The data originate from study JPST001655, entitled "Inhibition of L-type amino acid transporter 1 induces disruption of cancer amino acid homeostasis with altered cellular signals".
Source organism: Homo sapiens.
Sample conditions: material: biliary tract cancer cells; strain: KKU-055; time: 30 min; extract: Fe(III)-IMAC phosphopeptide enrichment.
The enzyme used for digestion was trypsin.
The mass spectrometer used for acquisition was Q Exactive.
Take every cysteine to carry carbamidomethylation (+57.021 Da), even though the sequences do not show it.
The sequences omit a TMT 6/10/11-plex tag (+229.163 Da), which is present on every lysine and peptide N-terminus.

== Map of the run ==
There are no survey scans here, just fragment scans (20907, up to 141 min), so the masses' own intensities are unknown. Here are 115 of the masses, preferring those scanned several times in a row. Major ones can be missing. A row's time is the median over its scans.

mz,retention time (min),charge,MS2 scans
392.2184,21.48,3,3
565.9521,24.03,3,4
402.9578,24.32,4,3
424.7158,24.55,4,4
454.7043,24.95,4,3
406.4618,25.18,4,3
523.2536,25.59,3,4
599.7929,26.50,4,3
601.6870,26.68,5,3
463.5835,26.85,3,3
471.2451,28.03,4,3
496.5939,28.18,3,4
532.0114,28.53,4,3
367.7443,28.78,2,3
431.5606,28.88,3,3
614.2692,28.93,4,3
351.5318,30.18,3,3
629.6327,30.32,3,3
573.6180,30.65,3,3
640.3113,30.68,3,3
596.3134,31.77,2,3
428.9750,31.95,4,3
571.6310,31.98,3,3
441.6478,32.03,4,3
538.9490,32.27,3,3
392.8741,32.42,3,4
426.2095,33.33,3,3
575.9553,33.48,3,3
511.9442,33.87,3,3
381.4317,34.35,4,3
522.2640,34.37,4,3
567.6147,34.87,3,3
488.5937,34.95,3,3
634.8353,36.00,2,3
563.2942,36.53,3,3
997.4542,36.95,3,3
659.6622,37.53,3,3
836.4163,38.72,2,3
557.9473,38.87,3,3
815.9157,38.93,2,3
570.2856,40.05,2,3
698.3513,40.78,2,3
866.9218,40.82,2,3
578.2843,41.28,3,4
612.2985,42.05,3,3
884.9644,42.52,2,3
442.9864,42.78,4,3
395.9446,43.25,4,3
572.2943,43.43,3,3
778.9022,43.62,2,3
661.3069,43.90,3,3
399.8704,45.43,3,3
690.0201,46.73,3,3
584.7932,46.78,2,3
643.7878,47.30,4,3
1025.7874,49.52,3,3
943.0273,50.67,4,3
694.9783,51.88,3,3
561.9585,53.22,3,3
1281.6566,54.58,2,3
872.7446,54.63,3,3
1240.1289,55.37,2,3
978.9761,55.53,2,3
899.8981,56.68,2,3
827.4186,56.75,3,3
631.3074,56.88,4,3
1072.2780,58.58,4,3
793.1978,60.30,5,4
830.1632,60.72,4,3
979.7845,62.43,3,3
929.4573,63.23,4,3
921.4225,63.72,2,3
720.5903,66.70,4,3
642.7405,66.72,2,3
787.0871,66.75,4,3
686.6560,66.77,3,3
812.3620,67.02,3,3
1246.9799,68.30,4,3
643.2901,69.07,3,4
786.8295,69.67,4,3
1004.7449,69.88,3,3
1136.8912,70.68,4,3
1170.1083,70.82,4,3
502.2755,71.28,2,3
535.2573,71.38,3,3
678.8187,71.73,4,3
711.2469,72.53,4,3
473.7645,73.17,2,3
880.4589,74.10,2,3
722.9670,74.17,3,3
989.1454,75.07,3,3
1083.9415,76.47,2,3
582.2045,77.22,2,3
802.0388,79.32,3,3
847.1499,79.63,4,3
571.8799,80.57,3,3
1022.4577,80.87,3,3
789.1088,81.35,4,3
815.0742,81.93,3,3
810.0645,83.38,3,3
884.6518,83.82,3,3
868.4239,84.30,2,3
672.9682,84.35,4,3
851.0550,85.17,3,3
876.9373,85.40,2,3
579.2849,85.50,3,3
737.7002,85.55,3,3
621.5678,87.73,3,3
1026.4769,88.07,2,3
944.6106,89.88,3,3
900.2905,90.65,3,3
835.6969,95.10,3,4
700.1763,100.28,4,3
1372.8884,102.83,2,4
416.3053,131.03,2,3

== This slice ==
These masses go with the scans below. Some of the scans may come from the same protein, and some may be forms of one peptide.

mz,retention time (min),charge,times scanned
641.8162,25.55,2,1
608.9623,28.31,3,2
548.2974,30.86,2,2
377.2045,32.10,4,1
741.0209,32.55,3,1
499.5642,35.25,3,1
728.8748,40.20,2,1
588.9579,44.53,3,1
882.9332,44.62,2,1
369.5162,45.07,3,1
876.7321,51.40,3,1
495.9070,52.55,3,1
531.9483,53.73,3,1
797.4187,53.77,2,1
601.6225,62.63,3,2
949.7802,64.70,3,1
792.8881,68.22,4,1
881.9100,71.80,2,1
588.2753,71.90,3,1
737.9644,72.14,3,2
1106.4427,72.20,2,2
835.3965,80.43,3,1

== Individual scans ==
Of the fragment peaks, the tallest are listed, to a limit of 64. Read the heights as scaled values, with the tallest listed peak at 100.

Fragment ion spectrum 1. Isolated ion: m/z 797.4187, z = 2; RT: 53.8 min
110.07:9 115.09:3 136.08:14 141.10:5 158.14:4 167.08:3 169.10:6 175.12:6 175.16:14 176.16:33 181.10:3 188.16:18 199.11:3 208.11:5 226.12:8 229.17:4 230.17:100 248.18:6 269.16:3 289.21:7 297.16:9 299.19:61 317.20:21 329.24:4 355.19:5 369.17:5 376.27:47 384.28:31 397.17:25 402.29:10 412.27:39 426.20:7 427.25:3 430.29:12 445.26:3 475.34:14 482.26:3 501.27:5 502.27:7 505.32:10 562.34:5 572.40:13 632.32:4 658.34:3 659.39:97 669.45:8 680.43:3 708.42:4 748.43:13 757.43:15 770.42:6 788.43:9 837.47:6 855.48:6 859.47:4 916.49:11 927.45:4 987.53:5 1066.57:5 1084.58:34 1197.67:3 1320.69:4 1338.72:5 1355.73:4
Peak assignments:
  376.27 y1 +K
  505.32 y2 +E
  562.34 y3 +G
  659.39 y4 +P
  788.43 y5 +E
  859.47 y6 +A
  916.49 y7 +G
  987.53 y8 +A
  1084.58 y9 +P
  1197.67 y10 +I
  397.17 b1 +S[Phospho]
  770.42 y5-H2O
  1066.57 y9-H2O
  412.27 b2-H3PO4
  708.42 b6-H3PO4
  837.47 b7-H3PO4
  369.17 a1
  482.26 a2
  748.43 parent-H3PO4++
  226.12 PAG internal
  297.16 PAGA internal
  426.20 PAGAE internal
  230.17 tag ion
Suggested sequence: S[Phospho]IPAGAEPGEK (99%)

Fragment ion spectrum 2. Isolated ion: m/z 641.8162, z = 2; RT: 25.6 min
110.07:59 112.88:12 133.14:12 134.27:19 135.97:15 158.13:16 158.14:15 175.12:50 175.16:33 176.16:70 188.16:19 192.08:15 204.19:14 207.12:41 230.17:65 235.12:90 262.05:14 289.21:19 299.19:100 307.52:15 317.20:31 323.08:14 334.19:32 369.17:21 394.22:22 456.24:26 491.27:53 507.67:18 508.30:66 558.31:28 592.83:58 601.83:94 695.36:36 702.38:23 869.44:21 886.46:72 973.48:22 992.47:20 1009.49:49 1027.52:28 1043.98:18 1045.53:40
Peak assignments:
  175.12 y1 +R
  508.30 y4 +PHV
  702.38 y6 +GH
  886.46 y8 +PS
  394.22 y3-NH3
  491.27 y4-NH3
  869.44 y8-NH3
  456.24 b7-H3PO4++
  369.17 a1
  592.83 parent-H3PO4++
  334.19 PHV internal
  110.07 imm(H)
  230.17 tag ion
Suggested sequence: S[Phospho]PSGHPHVR (98%)

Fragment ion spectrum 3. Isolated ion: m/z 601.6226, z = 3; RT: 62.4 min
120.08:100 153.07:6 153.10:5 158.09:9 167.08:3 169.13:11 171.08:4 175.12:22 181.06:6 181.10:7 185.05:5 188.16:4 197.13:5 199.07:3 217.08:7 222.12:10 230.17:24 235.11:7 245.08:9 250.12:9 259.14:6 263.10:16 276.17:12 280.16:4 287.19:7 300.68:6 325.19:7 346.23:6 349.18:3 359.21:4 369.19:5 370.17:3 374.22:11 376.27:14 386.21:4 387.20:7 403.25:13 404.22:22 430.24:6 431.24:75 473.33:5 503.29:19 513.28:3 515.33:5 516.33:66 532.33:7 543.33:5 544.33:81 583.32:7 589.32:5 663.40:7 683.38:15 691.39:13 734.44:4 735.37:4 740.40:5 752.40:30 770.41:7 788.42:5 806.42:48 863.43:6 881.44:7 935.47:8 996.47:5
Peak assignments:
  175.12 y1 +R
  276.17 y2 +T
  404.22 y3 +Q
  503.29 y4 +V
  300.68 y5++ +P
  287.19 b1 +G
  374.22 b2 +S
  431.24 b3 +G
  544.33 b4 +I
  691.39 b5 +F
  806.42 b6 +D
  935.47 b7 +E
  158.09 y1-NH3
  259.14 y2-NH3
  386.21 y3-H2O
  387.20 y3-NH3
  583.32 y5-NH3
  683.38 y6-H3PO4
  770.41 y7-H3PO4
  346.23 a2
  403.25 a3
  516.33 a4
  663.40 a5
  169.13 PV-CO internal
  197.13 PV internal
  199.07 ES-H2O internal
  217.08 ES internal
  235.11 FD-CO internal
  245.08 DE internal
  263.10 FD internal
  325.19 PVQ internal
  120.08 imm(F)
  230.17 tag ion
Suggested sequence: GSGIFDEST[Phospho]PVQTR (90%); or GSGIFDES[Phospho]TPVQTR (5%)

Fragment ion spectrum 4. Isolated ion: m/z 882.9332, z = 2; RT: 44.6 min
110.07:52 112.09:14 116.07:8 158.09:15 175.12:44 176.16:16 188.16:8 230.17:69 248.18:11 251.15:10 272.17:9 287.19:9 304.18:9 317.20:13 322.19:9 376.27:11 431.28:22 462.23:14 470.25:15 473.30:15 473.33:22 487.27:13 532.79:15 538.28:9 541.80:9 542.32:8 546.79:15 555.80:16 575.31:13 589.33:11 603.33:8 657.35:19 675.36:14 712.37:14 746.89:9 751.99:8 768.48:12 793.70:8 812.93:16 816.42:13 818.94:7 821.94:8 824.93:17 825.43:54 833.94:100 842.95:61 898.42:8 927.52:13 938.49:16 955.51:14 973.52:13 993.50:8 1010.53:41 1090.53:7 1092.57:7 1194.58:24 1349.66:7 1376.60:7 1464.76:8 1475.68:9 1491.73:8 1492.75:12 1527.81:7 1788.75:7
Peak assignments:
  175.12 y1 +R
  462.23 y4 +ASE
  575.31 y5 +L
  712.37 y6 +H
  1010.53 y9 +NAL
  317.20 b1 +S
  473.30 b2 +R
  158.09 y1-NH3
  993.50 y9-NH3
  1194.58 y11-H3PO4
  542.32 b3-H3PO4
  657.35 b4-H3PO4
  955.51 b7-H3PO4
  1092.57 b8-H3PO4
  546.79 b8-H3PO4++
  603.33 b9-H3PO4++
  1492.75 b12-H3PO4
  746.89 b12-H3PO4++
  833.94 parent-H3PO4++
  251.15 LH internal
  322.19 ALH internal
  110.07 imm(H)
  112.09 imm(R-NH3)
  230.17 tag ion
Suggested sequence: SRS[Phospho]DNALHLASER (99%)

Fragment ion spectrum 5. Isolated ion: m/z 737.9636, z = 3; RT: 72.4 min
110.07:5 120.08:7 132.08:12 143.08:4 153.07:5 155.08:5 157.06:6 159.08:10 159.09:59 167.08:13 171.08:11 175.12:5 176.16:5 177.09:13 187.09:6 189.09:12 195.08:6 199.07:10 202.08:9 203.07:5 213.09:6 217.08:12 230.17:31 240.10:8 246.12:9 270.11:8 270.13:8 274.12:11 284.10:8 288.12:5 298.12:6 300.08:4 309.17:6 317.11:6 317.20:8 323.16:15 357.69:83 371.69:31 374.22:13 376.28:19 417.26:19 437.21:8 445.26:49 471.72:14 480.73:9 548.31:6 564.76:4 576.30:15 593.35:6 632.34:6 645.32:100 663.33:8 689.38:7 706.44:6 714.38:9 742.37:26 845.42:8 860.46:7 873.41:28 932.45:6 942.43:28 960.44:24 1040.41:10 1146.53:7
Peak assignments:
  177.09 y2 +AS
  317.20 b1 +S
  374.22 b2 +G
  445.26 b3 +A
  576.30 b4 +M
  159.08 y2-H2O
  288.12 y3-H2O
  645.32 b5-H3PO4
  742.37 b6-H3PO4
  873.41 b7-H3PO4
  960.44 b8-H3PO4
  1040.41 b8-H2O
  1146.53 b9-H3PO4
  417.26 a3
  548.31 a4
  171.08 ST-H2O internal
  189.09 ST internal
  199.07 SE-H2O internal
  202.08 NS internal
  203.07 SD internal
  217.08 SE internal
  246.12 SW-CO internal
  274.12 SW internal
  317.11 NSD internal
  159.09 imm(W)
  230.17 tag ion
Suggested sequence: SGAMS[Phospho]PMSWNSDASTSEAS (99%)

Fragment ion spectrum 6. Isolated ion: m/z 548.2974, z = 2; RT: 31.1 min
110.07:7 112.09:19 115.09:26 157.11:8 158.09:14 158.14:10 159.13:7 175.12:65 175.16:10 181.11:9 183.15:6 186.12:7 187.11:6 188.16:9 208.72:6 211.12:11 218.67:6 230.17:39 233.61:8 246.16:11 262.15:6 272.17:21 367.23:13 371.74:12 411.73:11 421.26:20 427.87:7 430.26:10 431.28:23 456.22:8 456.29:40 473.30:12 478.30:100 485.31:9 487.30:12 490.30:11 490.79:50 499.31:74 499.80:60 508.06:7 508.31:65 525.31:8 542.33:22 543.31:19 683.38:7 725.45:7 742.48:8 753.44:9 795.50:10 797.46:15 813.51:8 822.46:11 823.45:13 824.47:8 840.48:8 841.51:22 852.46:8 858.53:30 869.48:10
Peak assignments:
  175.12 y1 +R
  246.16 y2 +A
  456.29 y4 +PL
  473.30 b2 +SR
  157.11 y1-H2O
  158.09 y1-NH3
  525.31 y5-H3PO4
  542.33 b3-H3PO4
  499.31 parent-H3PO4++
  112.09 imm(R-NH3)
  230.17 tag ion
Suggested sequence: SRS[Phospho]PLAR (95%)

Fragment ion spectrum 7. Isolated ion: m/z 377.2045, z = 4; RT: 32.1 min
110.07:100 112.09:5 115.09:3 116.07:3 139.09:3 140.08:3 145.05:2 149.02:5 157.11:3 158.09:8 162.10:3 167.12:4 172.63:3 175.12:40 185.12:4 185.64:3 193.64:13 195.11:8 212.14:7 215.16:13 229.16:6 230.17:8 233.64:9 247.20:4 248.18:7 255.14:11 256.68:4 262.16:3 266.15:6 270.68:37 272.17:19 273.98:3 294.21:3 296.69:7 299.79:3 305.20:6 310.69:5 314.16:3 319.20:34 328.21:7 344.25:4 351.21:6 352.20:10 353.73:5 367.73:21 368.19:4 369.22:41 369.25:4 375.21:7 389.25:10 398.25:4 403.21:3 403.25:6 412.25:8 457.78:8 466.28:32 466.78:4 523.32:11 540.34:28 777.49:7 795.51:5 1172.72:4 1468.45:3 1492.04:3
Peak assignments:
  175.12 y1 +R
  272.17 y2 +P
  369.22 y3 +P
  185.12 y3++
  466.28 y4 +P
  233.64 y4++
  193.64 b1++ +R
  229.16 b2++ +A
  368.19 b4++ +T[Phospho]P
  157.11 y1-H2O
  158.09 y1-NH3
  255.14 y2-NH3
  351.21 y3-H2O
  352.20 y3-NH3
  540.34 b3-H3PO4
  270.68 b3-H3PO4++
  319.20 b4-H3PO4++
  367.73 b5-H3PO4++
  403.25 b6-H3PO4++
  167.12 PP-CO internal
  195.11 PP internal
  266.15 PPA internal
  403.21 PPAH internal
  110.07 imm(H)
  112.09 imm(R-NH3)
  230.17 tag ion
Suggested sequence: RAT[Phospho]PPAHPPPR (99%)

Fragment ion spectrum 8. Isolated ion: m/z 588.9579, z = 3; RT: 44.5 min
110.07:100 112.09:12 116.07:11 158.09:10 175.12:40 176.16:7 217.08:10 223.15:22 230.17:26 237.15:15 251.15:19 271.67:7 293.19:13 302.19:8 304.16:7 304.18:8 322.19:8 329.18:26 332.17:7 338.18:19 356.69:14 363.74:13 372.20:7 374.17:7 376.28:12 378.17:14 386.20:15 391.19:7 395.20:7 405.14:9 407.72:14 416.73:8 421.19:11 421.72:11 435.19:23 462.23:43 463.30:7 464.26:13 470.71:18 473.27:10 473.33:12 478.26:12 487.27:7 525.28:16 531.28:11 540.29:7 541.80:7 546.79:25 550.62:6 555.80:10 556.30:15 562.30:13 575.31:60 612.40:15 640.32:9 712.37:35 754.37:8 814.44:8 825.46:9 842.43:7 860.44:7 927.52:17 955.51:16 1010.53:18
The same neutral mass as scan 4, in a different charge state and at about the same time. The peaks in common include that scan's y1, y4, y5, y6 and y9.
Peak assignments:
  175.12 y1 +R
  304.16 y2 +E
  391.19 y3 +S
  462.23 y4 +A
  575.31 y5 +L
  712.37 y6 +H
  356.69 y6++
  1010.53 y9 +NAL
  237.15 b2++ +SR
  378.17 b4++ +S[Phospho]D
  435.19 b5++ +N
  470.71 b6++ +A
  158.09 y1-NH3
  374.17 y3-NH3
  271.67 b3-H3PO4++
  329.18 b4-H3PO4++
  386.20 b5-H3PO4++
  842.43 b6-H3PO4
  421.72 b6-H3PO4++
  955.51 b7-H3PO4
  478.26 b7-H3PO4++
  546.79 b8-H3PO4++
  556.30 parent-H3PO4+++
  217.08 SE internal
  223.15 LH-CO internal
  251.15 LH internal
  322.19 ALH internal
  110.07 imm(H)
  112.09 imm(R-NH3)
  230.17 tag ion
Suggested sequence: SRS[Phospho]DNALHLASER (70%); or S[Phospho]RSDNALHLASER (25%)

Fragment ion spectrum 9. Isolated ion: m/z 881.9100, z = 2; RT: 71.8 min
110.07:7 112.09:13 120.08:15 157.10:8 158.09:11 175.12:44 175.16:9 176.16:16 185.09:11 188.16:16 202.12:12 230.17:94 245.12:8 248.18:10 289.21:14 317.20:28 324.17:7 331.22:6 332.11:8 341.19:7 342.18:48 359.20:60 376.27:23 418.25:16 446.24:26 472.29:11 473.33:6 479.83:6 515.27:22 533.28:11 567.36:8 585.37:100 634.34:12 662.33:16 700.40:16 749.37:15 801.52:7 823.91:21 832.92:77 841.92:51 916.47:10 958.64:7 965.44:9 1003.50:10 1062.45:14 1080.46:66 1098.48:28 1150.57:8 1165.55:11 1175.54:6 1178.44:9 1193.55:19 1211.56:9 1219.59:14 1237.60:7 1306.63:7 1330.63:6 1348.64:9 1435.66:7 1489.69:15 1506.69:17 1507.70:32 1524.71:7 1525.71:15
Peak assignments:
  175.12 y1 +R
  359.20 y3 +PS
  472.29 y4 +I
  585.37 y5 +L
  700.40 y6 +D
  916.47 y8 +SE
  1003.50 y9 +S
  1150.57 y10 +F
  317.20 b1 +S
  446.24 b2 +E
  1178.44 b8
  158.09 y1-NH3
  245.12 y2-NH3
  341.19 y3-H2O
  342.18 y3-NH3
  567.36 y5-H2O
  1219.59 y11-H3PO4
  1348.64 y12-H3PO4
  515.27 b3-H3PO4
  662.33 b4-H3PO4
  749.37 b5-H3PO4
  965.44 b7-H3PO4
  1080.46 b8-H3PO4
  1193.55 b9-H3PO4
  1306.63 b10-H3PO4
  289.21 a1
  418.25 a2
  832.92 parent-H3PO4++
  157.10 PS-CO internal
  185.09 PS internal
  332.11 SED internal
  112.09 imm(R-NH3)
  120.08 imm(F)
  230.17 tag ion
Suggested sequence: SES[Phospho]FSSEDLIPSR (95%)

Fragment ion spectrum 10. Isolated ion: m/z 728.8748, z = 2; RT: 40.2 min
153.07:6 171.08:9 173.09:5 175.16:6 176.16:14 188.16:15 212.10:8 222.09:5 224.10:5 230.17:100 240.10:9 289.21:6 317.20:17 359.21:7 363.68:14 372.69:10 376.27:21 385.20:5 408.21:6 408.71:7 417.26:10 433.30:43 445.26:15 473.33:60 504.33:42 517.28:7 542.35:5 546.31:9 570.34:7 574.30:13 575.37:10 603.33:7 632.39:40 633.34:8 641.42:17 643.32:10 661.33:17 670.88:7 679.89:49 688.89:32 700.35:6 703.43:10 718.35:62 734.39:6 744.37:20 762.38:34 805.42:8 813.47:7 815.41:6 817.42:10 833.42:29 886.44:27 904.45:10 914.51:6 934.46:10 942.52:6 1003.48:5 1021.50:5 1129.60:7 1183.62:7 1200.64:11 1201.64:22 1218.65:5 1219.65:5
Peak assignments:
  376.27 y1 +K
  473.33 y2 +P
  317.20 b1 +S
  445.26 b2 +Q
  546.31 b3 +T
  603.33 b4 +G
  718.35 b5 +D
  817.42 b6 +V
  542.35 y3-H3PO4
  641.42 y4-H3PO4
  813.47 y6-H3PO4
  914.51 y7-H3PO4
  700.35 b5-H2O
  886.44 b7-H3PO4
  289.21 a1
  417.26 a2
  679.89 parent-H3PO4++
  230.17 tag ion
Suggested sequence: SQTGDVS[Phospho]PK (99%)

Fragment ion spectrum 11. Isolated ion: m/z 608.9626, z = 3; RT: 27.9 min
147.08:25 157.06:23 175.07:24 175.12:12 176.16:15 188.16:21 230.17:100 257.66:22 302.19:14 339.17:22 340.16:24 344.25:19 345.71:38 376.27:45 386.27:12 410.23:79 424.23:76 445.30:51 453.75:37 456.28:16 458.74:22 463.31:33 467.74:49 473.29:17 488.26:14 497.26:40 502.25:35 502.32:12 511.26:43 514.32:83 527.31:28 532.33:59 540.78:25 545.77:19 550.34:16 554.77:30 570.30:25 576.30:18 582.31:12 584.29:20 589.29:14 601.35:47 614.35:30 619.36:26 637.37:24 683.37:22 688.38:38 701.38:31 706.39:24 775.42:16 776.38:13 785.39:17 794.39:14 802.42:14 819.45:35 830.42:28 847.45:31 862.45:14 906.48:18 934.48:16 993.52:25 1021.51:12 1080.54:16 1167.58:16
Peak assignments:
  376.27 y1 +K
  463.31 y2 +S
  550.34 y3 +S
  637.37 y4 +S
  386.27 b1 +R
  847.45 b6
  424.23 b6++
  934.48 b7 +S
  467.74 b7++
  1021.51 b8 +S
  511.26 b8++
  445.30 y2-H2O
  532.33 y3-H2O
  619.36 y4-H2O
  706.39 y5-H3PO4
  456.28 b2-NH3
  527.31 b3-NH3
  614.35 b4-NH3
  701.38 b5-NH3
  830.42 b6-NH3
  458.74 b7-H2O++
  502.25 b8-H2O++
  545.77 b9-H3PO4++
  589.29 b10-H3PO4++
  819.45 a6
  906.48 a7
  993.52 a8
  576.30 parent-H3PO4+++
  147.08 SS-CO internal
  157.06 SS-H2O internal
  175.07 SS internal
  230.17 tag ion
Suggested sequence: RSASSESSS[Phospho]SSSK (50%); or RSASSESSSS[Phospho]SSK (40%); or RSASSESS[Phospho]SSSSK (5%)

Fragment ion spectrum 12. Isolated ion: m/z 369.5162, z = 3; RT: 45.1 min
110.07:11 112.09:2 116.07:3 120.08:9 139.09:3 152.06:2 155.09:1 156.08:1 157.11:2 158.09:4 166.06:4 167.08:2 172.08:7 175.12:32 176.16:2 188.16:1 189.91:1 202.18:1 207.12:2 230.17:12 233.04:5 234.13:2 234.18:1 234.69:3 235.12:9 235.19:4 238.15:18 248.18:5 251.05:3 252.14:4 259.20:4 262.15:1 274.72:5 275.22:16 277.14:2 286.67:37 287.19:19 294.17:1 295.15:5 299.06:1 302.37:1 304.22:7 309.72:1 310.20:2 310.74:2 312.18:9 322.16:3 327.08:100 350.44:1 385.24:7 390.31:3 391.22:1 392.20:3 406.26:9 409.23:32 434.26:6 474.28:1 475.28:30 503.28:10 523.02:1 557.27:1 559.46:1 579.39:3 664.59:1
Peak assignments:
  175.12 y1 +R
  312.18 y2 +H
  409.23 y3 +P
  287.19 b1 +G
  434.26 b2 +F
  157.11 y1-H2O
  158.09 y1-NH3
  294.17 y2-H2O
  295.15 y2-NH3
  391.22 y3-H2O
  392.20 y3-NH3
  503.28 b3-H3PO4
  259.20 a1
  406.26 a2
  110.07 imm(H)
  112.09 imm(R-NH3)
  120.08 imm(F)
  230.17 tag ion
Suggested sequence: GFS[Phospho]PPHR (99%)

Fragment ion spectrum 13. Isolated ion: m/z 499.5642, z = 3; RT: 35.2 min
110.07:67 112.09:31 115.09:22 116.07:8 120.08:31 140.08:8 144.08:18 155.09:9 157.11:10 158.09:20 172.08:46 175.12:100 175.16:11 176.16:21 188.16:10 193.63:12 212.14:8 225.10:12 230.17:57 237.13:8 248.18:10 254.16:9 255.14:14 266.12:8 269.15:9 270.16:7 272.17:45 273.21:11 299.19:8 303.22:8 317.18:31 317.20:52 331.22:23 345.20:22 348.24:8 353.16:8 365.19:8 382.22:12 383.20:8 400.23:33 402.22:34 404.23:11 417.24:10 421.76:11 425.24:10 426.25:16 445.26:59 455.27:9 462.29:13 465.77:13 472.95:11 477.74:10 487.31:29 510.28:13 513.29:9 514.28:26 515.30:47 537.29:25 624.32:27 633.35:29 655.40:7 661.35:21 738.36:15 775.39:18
Peak assignments:
  175.12 y1 +R
  272.17 y2 +P
  400.23 y3 +Q
  537.29 y4 +H
  269.15 y4++
  624.32 y5 +S
  738.36 y6 +N
  331.22 b1 +T
  445.26 b2 +N
  157.11 y1-H2O
  158.09 y1-NH3
  254.16 y2-H2O
  255.14 y2-NH3
  382.22 y3-H2O
  383.20 y3-NH3
  514.28 b3-H3PO4
  661.35 b4-H3PO4
  775.39 b5-H3PO4
  303.22 a1
  225.10 SH internal
  266.12 HQ internal
  353.16 SHQ internal
  110.07 imm(H)
  112.09 imm(R-NH3)
  120.08 imm(F)
  230.17 tag ion
Suggested sequence: TNS[Phospho]FNSHQPR (99%)

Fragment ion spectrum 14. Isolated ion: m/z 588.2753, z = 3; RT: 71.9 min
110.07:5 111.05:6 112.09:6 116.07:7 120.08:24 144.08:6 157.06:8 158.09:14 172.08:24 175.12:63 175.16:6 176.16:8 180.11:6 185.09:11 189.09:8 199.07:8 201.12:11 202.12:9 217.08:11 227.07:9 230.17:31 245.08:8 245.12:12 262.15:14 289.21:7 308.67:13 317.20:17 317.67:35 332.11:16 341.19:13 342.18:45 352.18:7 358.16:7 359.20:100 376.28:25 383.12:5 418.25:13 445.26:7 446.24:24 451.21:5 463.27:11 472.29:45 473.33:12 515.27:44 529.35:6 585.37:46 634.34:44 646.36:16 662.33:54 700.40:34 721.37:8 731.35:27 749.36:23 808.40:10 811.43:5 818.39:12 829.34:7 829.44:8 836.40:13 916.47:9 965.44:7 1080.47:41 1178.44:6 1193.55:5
The same neutral mass as scan 9, in a different charge state and at about the same time. Recurring here: scan 9's b2, b8, y1, y3, y4, y5, y6 and y8.
Peak assignments:
  175.12 y1 +R
  262.15 y2 +S
  359.20 y3 +P
  180.11 y3++
  472.29 y4 +I
  585.37 y5 +L
  700.40 y6 +D
  829.44 y7 +E
  916.47 y8 +S
  317.20 b1 +S
  446.24 b2 +E
  1178.44 b8
  158.09 y1-NH3
  245.12 y2-NH3
  341.19 y3-H2O
  342.18 y3-NH3
  811.43 y7-H2O
  515.27 b3-H3PO4
  662.33 b4-H3PO4
  749.36 b5-H3PO4
  829.34 b5-H2O
  836.40 b6-H3PO4
  965.44 b7-H3PO4
  1080.47 b8-H3PO4
  1193.55 b9-H3PO4
  289.21 a1
  418.25 a2
  185.09 PS internal
  189.09 SE-CO internal
  199.07 SE-H2O internal
  217.08 SE internal
  227.07 ED-H2O internal
  245.08 ED internal
  332.11 SED internal
  358.16 EDL internal
  112.09 imm(R-NH3)
  120.08 imm(F)
  230.17 tag ion
Suggested sequence: SES[Phospho]FSSEDLIPSR (98%)

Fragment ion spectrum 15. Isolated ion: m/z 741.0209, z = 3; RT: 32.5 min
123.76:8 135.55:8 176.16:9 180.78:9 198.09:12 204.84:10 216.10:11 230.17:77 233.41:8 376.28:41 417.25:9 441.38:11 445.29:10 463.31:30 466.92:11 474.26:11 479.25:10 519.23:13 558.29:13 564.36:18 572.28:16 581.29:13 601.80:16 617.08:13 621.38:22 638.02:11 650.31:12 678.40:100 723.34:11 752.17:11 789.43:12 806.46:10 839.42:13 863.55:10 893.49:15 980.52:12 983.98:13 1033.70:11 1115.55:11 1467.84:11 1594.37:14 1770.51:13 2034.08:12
Peak assignments:
  376.28 y1 +K
  463.31 y2 +S
  564.36 y3 +T
  621.38 y4 +G
  678.40 y5 +G
  806.46 y6 +Q
  893.49 y7 +S
  980.52 y8 +S
  445.29 y2-H2O
  789.43 y6-NH3
  479.25 b8-H3PO4++
  519.23 b8-H2O++
  572.28 b10-H3PO4++
  723.34 b13-H3PO4++
  198.09 SQ-H2O internal
  216.10 SQ internal
  230.17 tag ion
Suggested sequence: TRSEGGGT[Phospho]GESSQGGTSK (65%); or T[Phospho]RSEGGGTGESSQGGTSK (15%); or TRS[Phospho]EGGGTGESSQGGTSK (15%)

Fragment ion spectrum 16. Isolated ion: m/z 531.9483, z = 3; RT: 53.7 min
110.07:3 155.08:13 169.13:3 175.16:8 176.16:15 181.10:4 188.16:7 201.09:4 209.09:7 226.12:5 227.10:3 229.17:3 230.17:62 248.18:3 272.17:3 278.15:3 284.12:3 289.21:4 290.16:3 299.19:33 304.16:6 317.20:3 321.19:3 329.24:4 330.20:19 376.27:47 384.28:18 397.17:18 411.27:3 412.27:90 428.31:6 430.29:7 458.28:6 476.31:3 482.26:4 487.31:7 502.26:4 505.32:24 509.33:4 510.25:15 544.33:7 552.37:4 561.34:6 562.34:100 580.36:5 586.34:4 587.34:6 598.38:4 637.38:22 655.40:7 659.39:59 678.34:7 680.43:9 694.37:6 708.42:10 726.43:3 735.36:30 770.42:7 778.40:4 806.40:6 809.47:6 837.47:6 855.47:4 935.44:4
The same neutral mass as scan 1, in a different charge state and at about the same time. Shared peaks include scan 1's b1, y1, y2, y3 and y4.
Peak assignments:
  376.27 y1 +K
  505.32 y2 +E
  562.34 y3 +G
  659.39 y4 +P
  330.20 y4++
  397.17 b1 +S[Phospho]
  510.25 b2 +I
  678.34 b4 +PA
  735.36 b5 +G
  806.40 b6 +A
  935.44 b7 +E
  487.31 y2-H2O
  544.33 y3-H2O
  321.19 y4-H2O++
  770.42 y5-H2O
  412.27 b2-H3PO4
  509.33 b3-H3PO4
  580.36 b4-H3PO4
  637.38 b5-H3PO4
  708.42 b6-H3PO4
  837.47 b7-H3PO4
  482.26 a2
  778.40 a6
  155.08 PG internal
  201.09 AE internal
  209.09 EP-H2O internal
  226.12 PAG internal
  227.10 EP internal
  284.12 EPG internal
  230.17 tag ion
Suggested sequence: S[Phospho]IPAGAEPGEK (99%)

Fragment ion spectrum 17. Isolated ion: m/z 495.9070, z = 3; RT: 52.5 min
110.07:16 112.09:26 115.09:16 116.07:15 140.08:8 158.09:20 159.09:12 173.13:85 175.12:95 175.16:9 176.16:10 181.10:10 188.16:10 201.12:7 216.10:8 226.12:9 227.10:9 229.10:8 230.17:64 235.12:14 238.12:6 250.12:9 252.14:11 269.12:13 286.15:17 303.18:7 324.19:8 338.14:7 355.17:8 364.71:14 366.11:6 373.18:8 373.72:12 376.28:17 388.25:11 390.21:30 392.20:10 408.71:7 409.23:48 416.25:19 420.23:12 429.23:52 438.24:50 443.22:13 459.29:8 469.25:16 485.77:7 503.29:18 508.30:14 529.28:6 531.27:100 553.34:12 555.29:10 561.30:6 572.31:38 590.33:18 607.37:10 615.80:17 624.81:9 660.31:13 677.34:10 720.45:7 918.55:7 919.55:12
Peak assignments:
  175.12 y1 +R
  303.18 y2 +Q
  390.21 y3 +S
  503.29 y4 +L
  416.25 b1 +W
  531.27 b2 +D
  660.31 b3 +E
  408.71 b4++ +R
  158.09 y1-NH3
  286.15 y2-NH3
  373.18 y3-NH3
  572.31 y5-H3PO4
  364.71 y6-H3PO4++
  429.23 y7-H3PO4++
  443.22 b5-H3PO4++
  388.25 a1
  173.13 LS-CO internal
  201.12 LS internal
  216.10 SQ internal
  112.09 imm(R-NH3)
  159.09 imm(W)
  230.17 tag ion
Suggested sequence: WDERS[Phospho]LSQR (99%)

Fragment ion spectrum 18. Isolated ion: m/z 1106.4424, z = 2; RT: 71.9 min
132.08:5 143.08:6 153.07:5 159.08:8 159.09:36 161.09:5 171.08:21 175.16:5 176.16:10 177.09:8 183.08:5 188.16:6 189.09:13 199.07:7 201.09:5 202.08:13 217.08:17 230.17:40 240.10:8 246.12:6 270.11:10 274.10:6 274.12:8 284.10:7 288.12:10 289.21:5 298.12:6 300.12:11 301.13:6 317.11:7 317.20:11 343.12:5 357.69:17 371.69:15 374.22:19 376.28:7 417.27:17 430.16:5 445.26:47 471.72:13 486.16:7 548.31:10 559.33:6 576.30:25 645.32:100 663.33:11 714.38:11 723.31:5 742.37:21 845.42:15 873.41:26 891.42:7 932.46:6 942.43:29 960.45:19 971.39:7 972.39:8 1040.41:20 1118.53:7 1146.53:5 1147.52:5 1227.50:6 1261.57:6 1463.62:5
The same neutral mass as scan 5, at another charge and at about the same time. Recurring here: scan 5's b1, b2, b3, b4 and y2.
Peak assignments:
  177.09 y2 +AS
  317.20 b1 +S
  374.22 b2 +G
  445.26 b3 +A
  576.30 b4 +M
  971.39 b7 +S[Phospho]PM
  159.08 y2-H2O
  288.12 y3-H2O
  645.32 b5-H3PO4
  742.37 b6-H3PO4
  873.41 b7-H3PO4
  960.45 b8-H3PO4
  1040.41 b8-H2O
  1146.53 b9-H3PO4
  289.21 a1
  417.27 a3
  548.31 a4
  161.09 ST-CO internal
  171.08 ST-H2O internal
  183.08 EA-H2O internal
  189.09 ST internal
  199.07 SE-H2O internal
  201.09 EA internal
  202.08 NS internal
  217.08 SE internal
  246.12 SW-CO internal
  274.10 SDA internal
  274.12 SW internal
  301.13 WN internal
  317.11 NSD internal
  159.09 imm(W)
  230.17 tag ion
  972.39 b7 13C
Suggested sequence: SGAMS[Phospho]PMSWNSDASTSEAS (95%)

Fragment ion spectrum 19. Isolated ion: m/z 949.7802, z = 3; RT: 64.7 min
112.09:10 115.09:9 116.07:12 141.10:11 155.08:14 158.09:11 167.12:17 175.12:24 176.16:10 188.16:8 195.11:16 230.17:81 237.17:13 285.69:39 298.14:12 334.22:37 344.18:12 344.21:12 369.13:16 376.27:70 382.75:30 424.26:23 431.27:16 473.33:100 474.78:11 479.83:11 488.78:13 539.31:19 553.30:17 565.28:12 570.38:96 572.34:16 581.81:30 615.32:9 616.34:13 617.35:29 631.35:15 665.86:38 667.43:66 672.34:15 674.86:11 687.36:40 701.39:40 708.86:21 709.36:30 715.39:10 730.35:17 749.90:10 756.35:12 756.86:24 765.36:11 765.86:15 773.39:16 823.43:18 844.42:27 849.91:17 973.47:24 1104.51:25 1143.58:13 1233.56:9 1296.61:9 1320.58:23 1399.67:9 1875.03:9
Peak assignments:
  175.12 y1 +R
  615.32 y6
  672.34 y7 +G
  773.39 y8 +T
  844.42 y9 +A
  973.47 y10 +E
  1104.51 y11 +M
  1233.56 y12 +E
  1320.58 y13 +S
  424.26 b3++ +KME
  488.78 b4++ +E
  553.30 b5++ +E
  581.81 b6++ +G
  631.35 b7++ +V
  158.09 y1-NH3
  665.86 b8-H3PO4++
  715.39 b9-H3PO4++
  823.43 b11-H3PO4++
  112.09 imm(R-NH3)
  230.17 tag ion
Suggested sequence: KMEEEGVS[Phospho]VSEMEATGAQGPSR (99%)

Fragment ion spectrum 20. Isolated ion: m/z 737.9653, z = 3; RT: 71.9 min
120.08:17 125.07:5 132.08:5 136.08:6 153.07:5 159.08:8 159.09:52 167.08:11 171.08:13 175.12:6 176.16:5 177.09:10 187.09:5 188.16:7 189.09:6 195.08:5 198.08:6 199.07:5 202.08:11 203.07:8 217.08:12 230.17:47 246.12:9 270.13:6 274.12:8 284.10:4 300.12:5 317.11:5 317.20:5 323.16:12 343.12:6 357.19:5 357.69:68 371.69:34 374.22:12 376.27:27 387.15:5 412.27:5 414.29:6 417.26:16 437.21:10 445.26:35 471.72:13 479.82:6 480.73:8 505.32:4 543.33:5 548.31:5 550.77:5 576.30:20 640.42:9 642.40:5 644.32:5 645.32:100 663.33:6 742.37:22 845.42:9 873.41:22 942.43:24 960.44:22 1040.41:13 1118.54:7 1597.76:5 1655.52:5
The same neutral mass as scan 18, at another charge and at about the same time. Shared peaks include that scan's b1, b2, b3, b4 and y2.
Peak assignments:
  177.09 y2 +AS
  317.20 b1 +S
  374.22 b2 +G
  445.26 b3 +A
  576.30 b4 +M
  159.08 y2-H2O
  645.32 b5-H3PO4
  742.37 b6-H3PO4
  873.41 b7-H3PO4
  960.44 b8-H3PO4
  1040.41 b8-H2O
  417.26 a3
  548.31 a4
  317.11 NSD internal
  159.09 imm(W)
  230.17 tag ion
Suggested sequence: SGAMS[Phospho]PMSWNSDASTSEAS (99%)

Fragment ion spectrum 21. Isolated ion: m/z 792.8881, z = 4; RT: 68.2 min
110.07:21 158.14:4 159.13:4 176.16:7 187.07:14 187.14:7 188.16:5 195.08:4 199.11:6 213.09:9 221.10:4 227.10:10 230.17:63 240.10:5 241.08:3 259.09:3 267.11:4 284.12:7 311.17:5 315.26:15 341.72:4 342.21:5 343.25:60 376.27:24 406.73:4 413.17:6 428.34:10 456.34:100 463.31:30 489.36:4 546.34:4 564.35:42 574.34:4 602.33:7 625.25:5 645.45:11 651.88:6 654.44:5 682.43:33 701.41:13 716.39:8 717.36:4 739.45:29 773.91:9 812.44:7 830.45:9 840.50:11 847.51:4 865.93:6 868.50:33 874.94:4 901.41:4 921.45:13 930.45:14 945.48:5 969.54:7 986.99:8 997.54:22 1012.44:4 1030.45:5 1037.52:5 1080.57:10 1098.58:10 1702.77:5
Peak assignments:
  376.27 y1 +K
  463.31 y2 +S
  564.35 y3 +T
  701.41 y4 +H
  830.45 y5 +E
  945.48 y6 +D
  651.88 y7++ +K
  716.39 y8++ +E
  773.91 y9++ +D
  343.25 b1 +L
  456.34 b2 +L
  682.43 b4 +PE
  739.45 b5 +G
  868.50 b6 +E
  997.54 b7 +E
  1098.58 b8 +T
  546.34 y3-H2O
  342.21 y4-H2O++
  812.44 y5-H2O
  406.73 y5-H2O++
  865.93 y11-H3PO4++
  930.45 y12-H3PO4++
  986.99 y13-H3PO4++
  1037.52 y14-H3PO4++
  1080.57 b8-H2O
  315.26 a1
  428.34 a2
  654.44 a4
  840.50 a6
  969.54 a7
  187.07 EG internal
  199.11 PE-CO internal
  227.10 PE internal
  241.08 EE-H2O internal
  259.09 EE internal
  267.11 EH internal
  284.12 PEG internal
  413.17 PEGE internal
  602.33 DEK internal
  717.36 DDEK internal
  110.07 imm(H)
  230.17 tag ion
Suggested sequence: LLPEGEETLES[Phospho]DDEKDEHTSK (99%)

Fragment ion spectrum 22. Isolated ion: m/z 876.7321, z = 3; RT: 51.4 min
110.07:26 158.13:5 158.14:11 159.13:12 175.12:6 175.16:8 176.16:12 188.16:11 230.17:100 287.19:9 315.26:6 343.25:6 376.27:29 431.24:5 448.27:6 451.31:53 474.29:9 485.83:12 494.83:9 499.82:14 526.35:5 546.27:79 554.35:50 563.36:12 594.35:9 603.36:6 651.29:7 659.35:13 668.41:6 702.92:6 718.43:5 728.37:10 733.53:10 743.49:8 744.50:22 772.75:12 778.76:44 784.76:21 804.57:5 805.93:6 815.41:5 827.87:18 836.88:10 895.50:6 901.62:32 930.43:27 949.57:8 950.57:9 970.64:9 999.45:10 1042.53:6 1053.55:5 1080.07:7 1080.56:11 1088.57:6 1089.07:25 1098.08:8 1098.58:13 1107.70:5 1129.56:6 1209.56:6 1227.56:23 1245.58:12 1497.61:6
Peak assignments:
  376.27 y1 +K
  733.53 y2 +K
  804.57 y3 +A
  901.62 y4 +P
  451.31 y4++
  287.19 b1 +G
  431.24 b3 +SG
  546.27 b4 +D
  659.35 b5 +I
  970.64 y5-H3PO4
  485.83 y5-H3PO4++
  1107.70 y6-H3PO4
  554.35 y6-H3PO4++
  668.41 y8-H3PO4++
  728.37 b6-H3PO4
  815.41 b7-H3PO4
  930.43 b8-H3PO4
  526.35 PAK internal
  110.07 imm(H)
  230.17 tag ion
Suggested sequence: GSGDIS[Phospho]SDS[Phospho]IDHS[Phospho]PAKK (50%); or GSGDISS[Phospho]DS[Phospho]IDHS[Phospho]PAKK (45%)

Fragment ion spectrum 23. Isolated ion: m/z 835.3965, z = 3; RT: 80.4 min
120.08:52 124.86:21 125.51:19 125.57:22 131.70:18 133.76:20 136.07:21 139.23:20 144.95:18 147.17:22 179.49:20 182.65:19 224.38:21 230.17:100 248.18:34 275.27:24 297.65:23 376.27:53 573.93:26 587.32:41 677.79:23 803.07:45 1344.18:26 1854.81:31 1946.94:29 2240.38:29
Peak assignments: -
Suggested sequence: no peptide assigned

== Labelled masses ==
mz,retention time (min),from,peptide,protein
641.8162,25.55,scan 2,S[Phospho]PSGHPHVR,PALLD
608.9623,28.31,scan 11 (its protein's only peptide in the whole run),RSASSESSS[Phospho]SSSK (site uncertain),GTF2E2 (rests on one peptide)
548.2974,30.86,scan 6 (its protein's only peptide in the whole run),SRS[Phospho]PLAR,FBXW8 (rests on one peptide)
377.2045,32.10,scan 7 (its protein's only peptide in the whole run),RAT[Phospho]PPAHPPPR,ATAT1 (rests on one peptide)
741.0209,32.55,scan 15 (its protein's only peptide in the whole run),TRSEGGGT[Phospho]GESSQGGTSK (site uncertain),TUT1 (rests on one peptide)
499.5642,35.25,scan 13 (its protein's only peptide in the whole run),TNS[Phospho]FNSHQPR,LATS2 (rests on one peptide)
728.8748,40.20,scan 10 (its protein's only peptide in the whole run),SQTGDVS[Phospho]PK,ASAP1 (rests on one peptide)
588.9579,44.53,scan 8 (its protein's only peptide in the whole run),SRS[Phospho]DNALHLASER (site uncertain),PRICKLE2 (rests on one peptide)
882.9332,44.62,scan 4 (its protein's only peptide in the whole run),SRS[Phospho]DNALHLASER,PRICKLE2 (rests on one peptide)
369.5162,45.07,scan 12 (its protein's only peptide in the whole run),GFS[Phospho]PPHR,PPP3CB (rests on one peptide)
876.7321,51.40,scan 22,GSGDIS[Phospho]SDS[Phospho]IDHS[Phospho]PAKK (site uncertain),SUV39H2
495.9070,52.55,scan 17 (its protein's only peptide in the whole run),WDERS[Phospho]LSQR,NKTR (rests on one peptide)
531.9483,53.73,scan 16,S[Phospho]IPAGAEPGEK,JPT2
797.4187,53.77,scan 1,S[Phospho]IPAGAEPGEK,JPT2
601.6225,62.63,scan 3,GSGIFDEST[Phospho]PVQTR (site uncertain),JPT2
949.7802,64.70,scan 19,KMEEEGVS[Phospho]VSEMEATGAQGPSR,CENPT
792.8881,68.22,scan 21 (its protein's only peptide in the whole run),LLPEGEETLES[Phospho]DDEKDEHTSK,C1orf52 (rests on one peptide)
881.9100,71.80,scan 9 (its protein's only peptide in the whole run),SES[Phospho]FSSEDLIPSR,CCDC88C (rests on one peptide)
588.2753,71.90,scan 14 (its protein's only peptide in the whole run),SES[Phospho]FSSEDLIPSR,CCDC88C (rests on one peptide)
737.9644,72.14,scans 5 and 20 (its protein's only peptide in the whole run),SGAMS[Phospho]PMSWNSDASTSEAS,FADD (rests on one peptide)
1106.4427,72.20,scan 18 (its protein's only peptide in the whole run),SGAMS[Phospho]PMSWNSDASTSEAS,FADD (rests on one peptide)
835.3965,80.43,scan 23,no label,-

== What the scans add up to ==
- Scans 1, 3 and 16: 2 peptides of Jupiter microtubule associated homolog 2 (JPT2, Q9H910). These scans cover residues 68-81 and 132-142 of its 190 residues.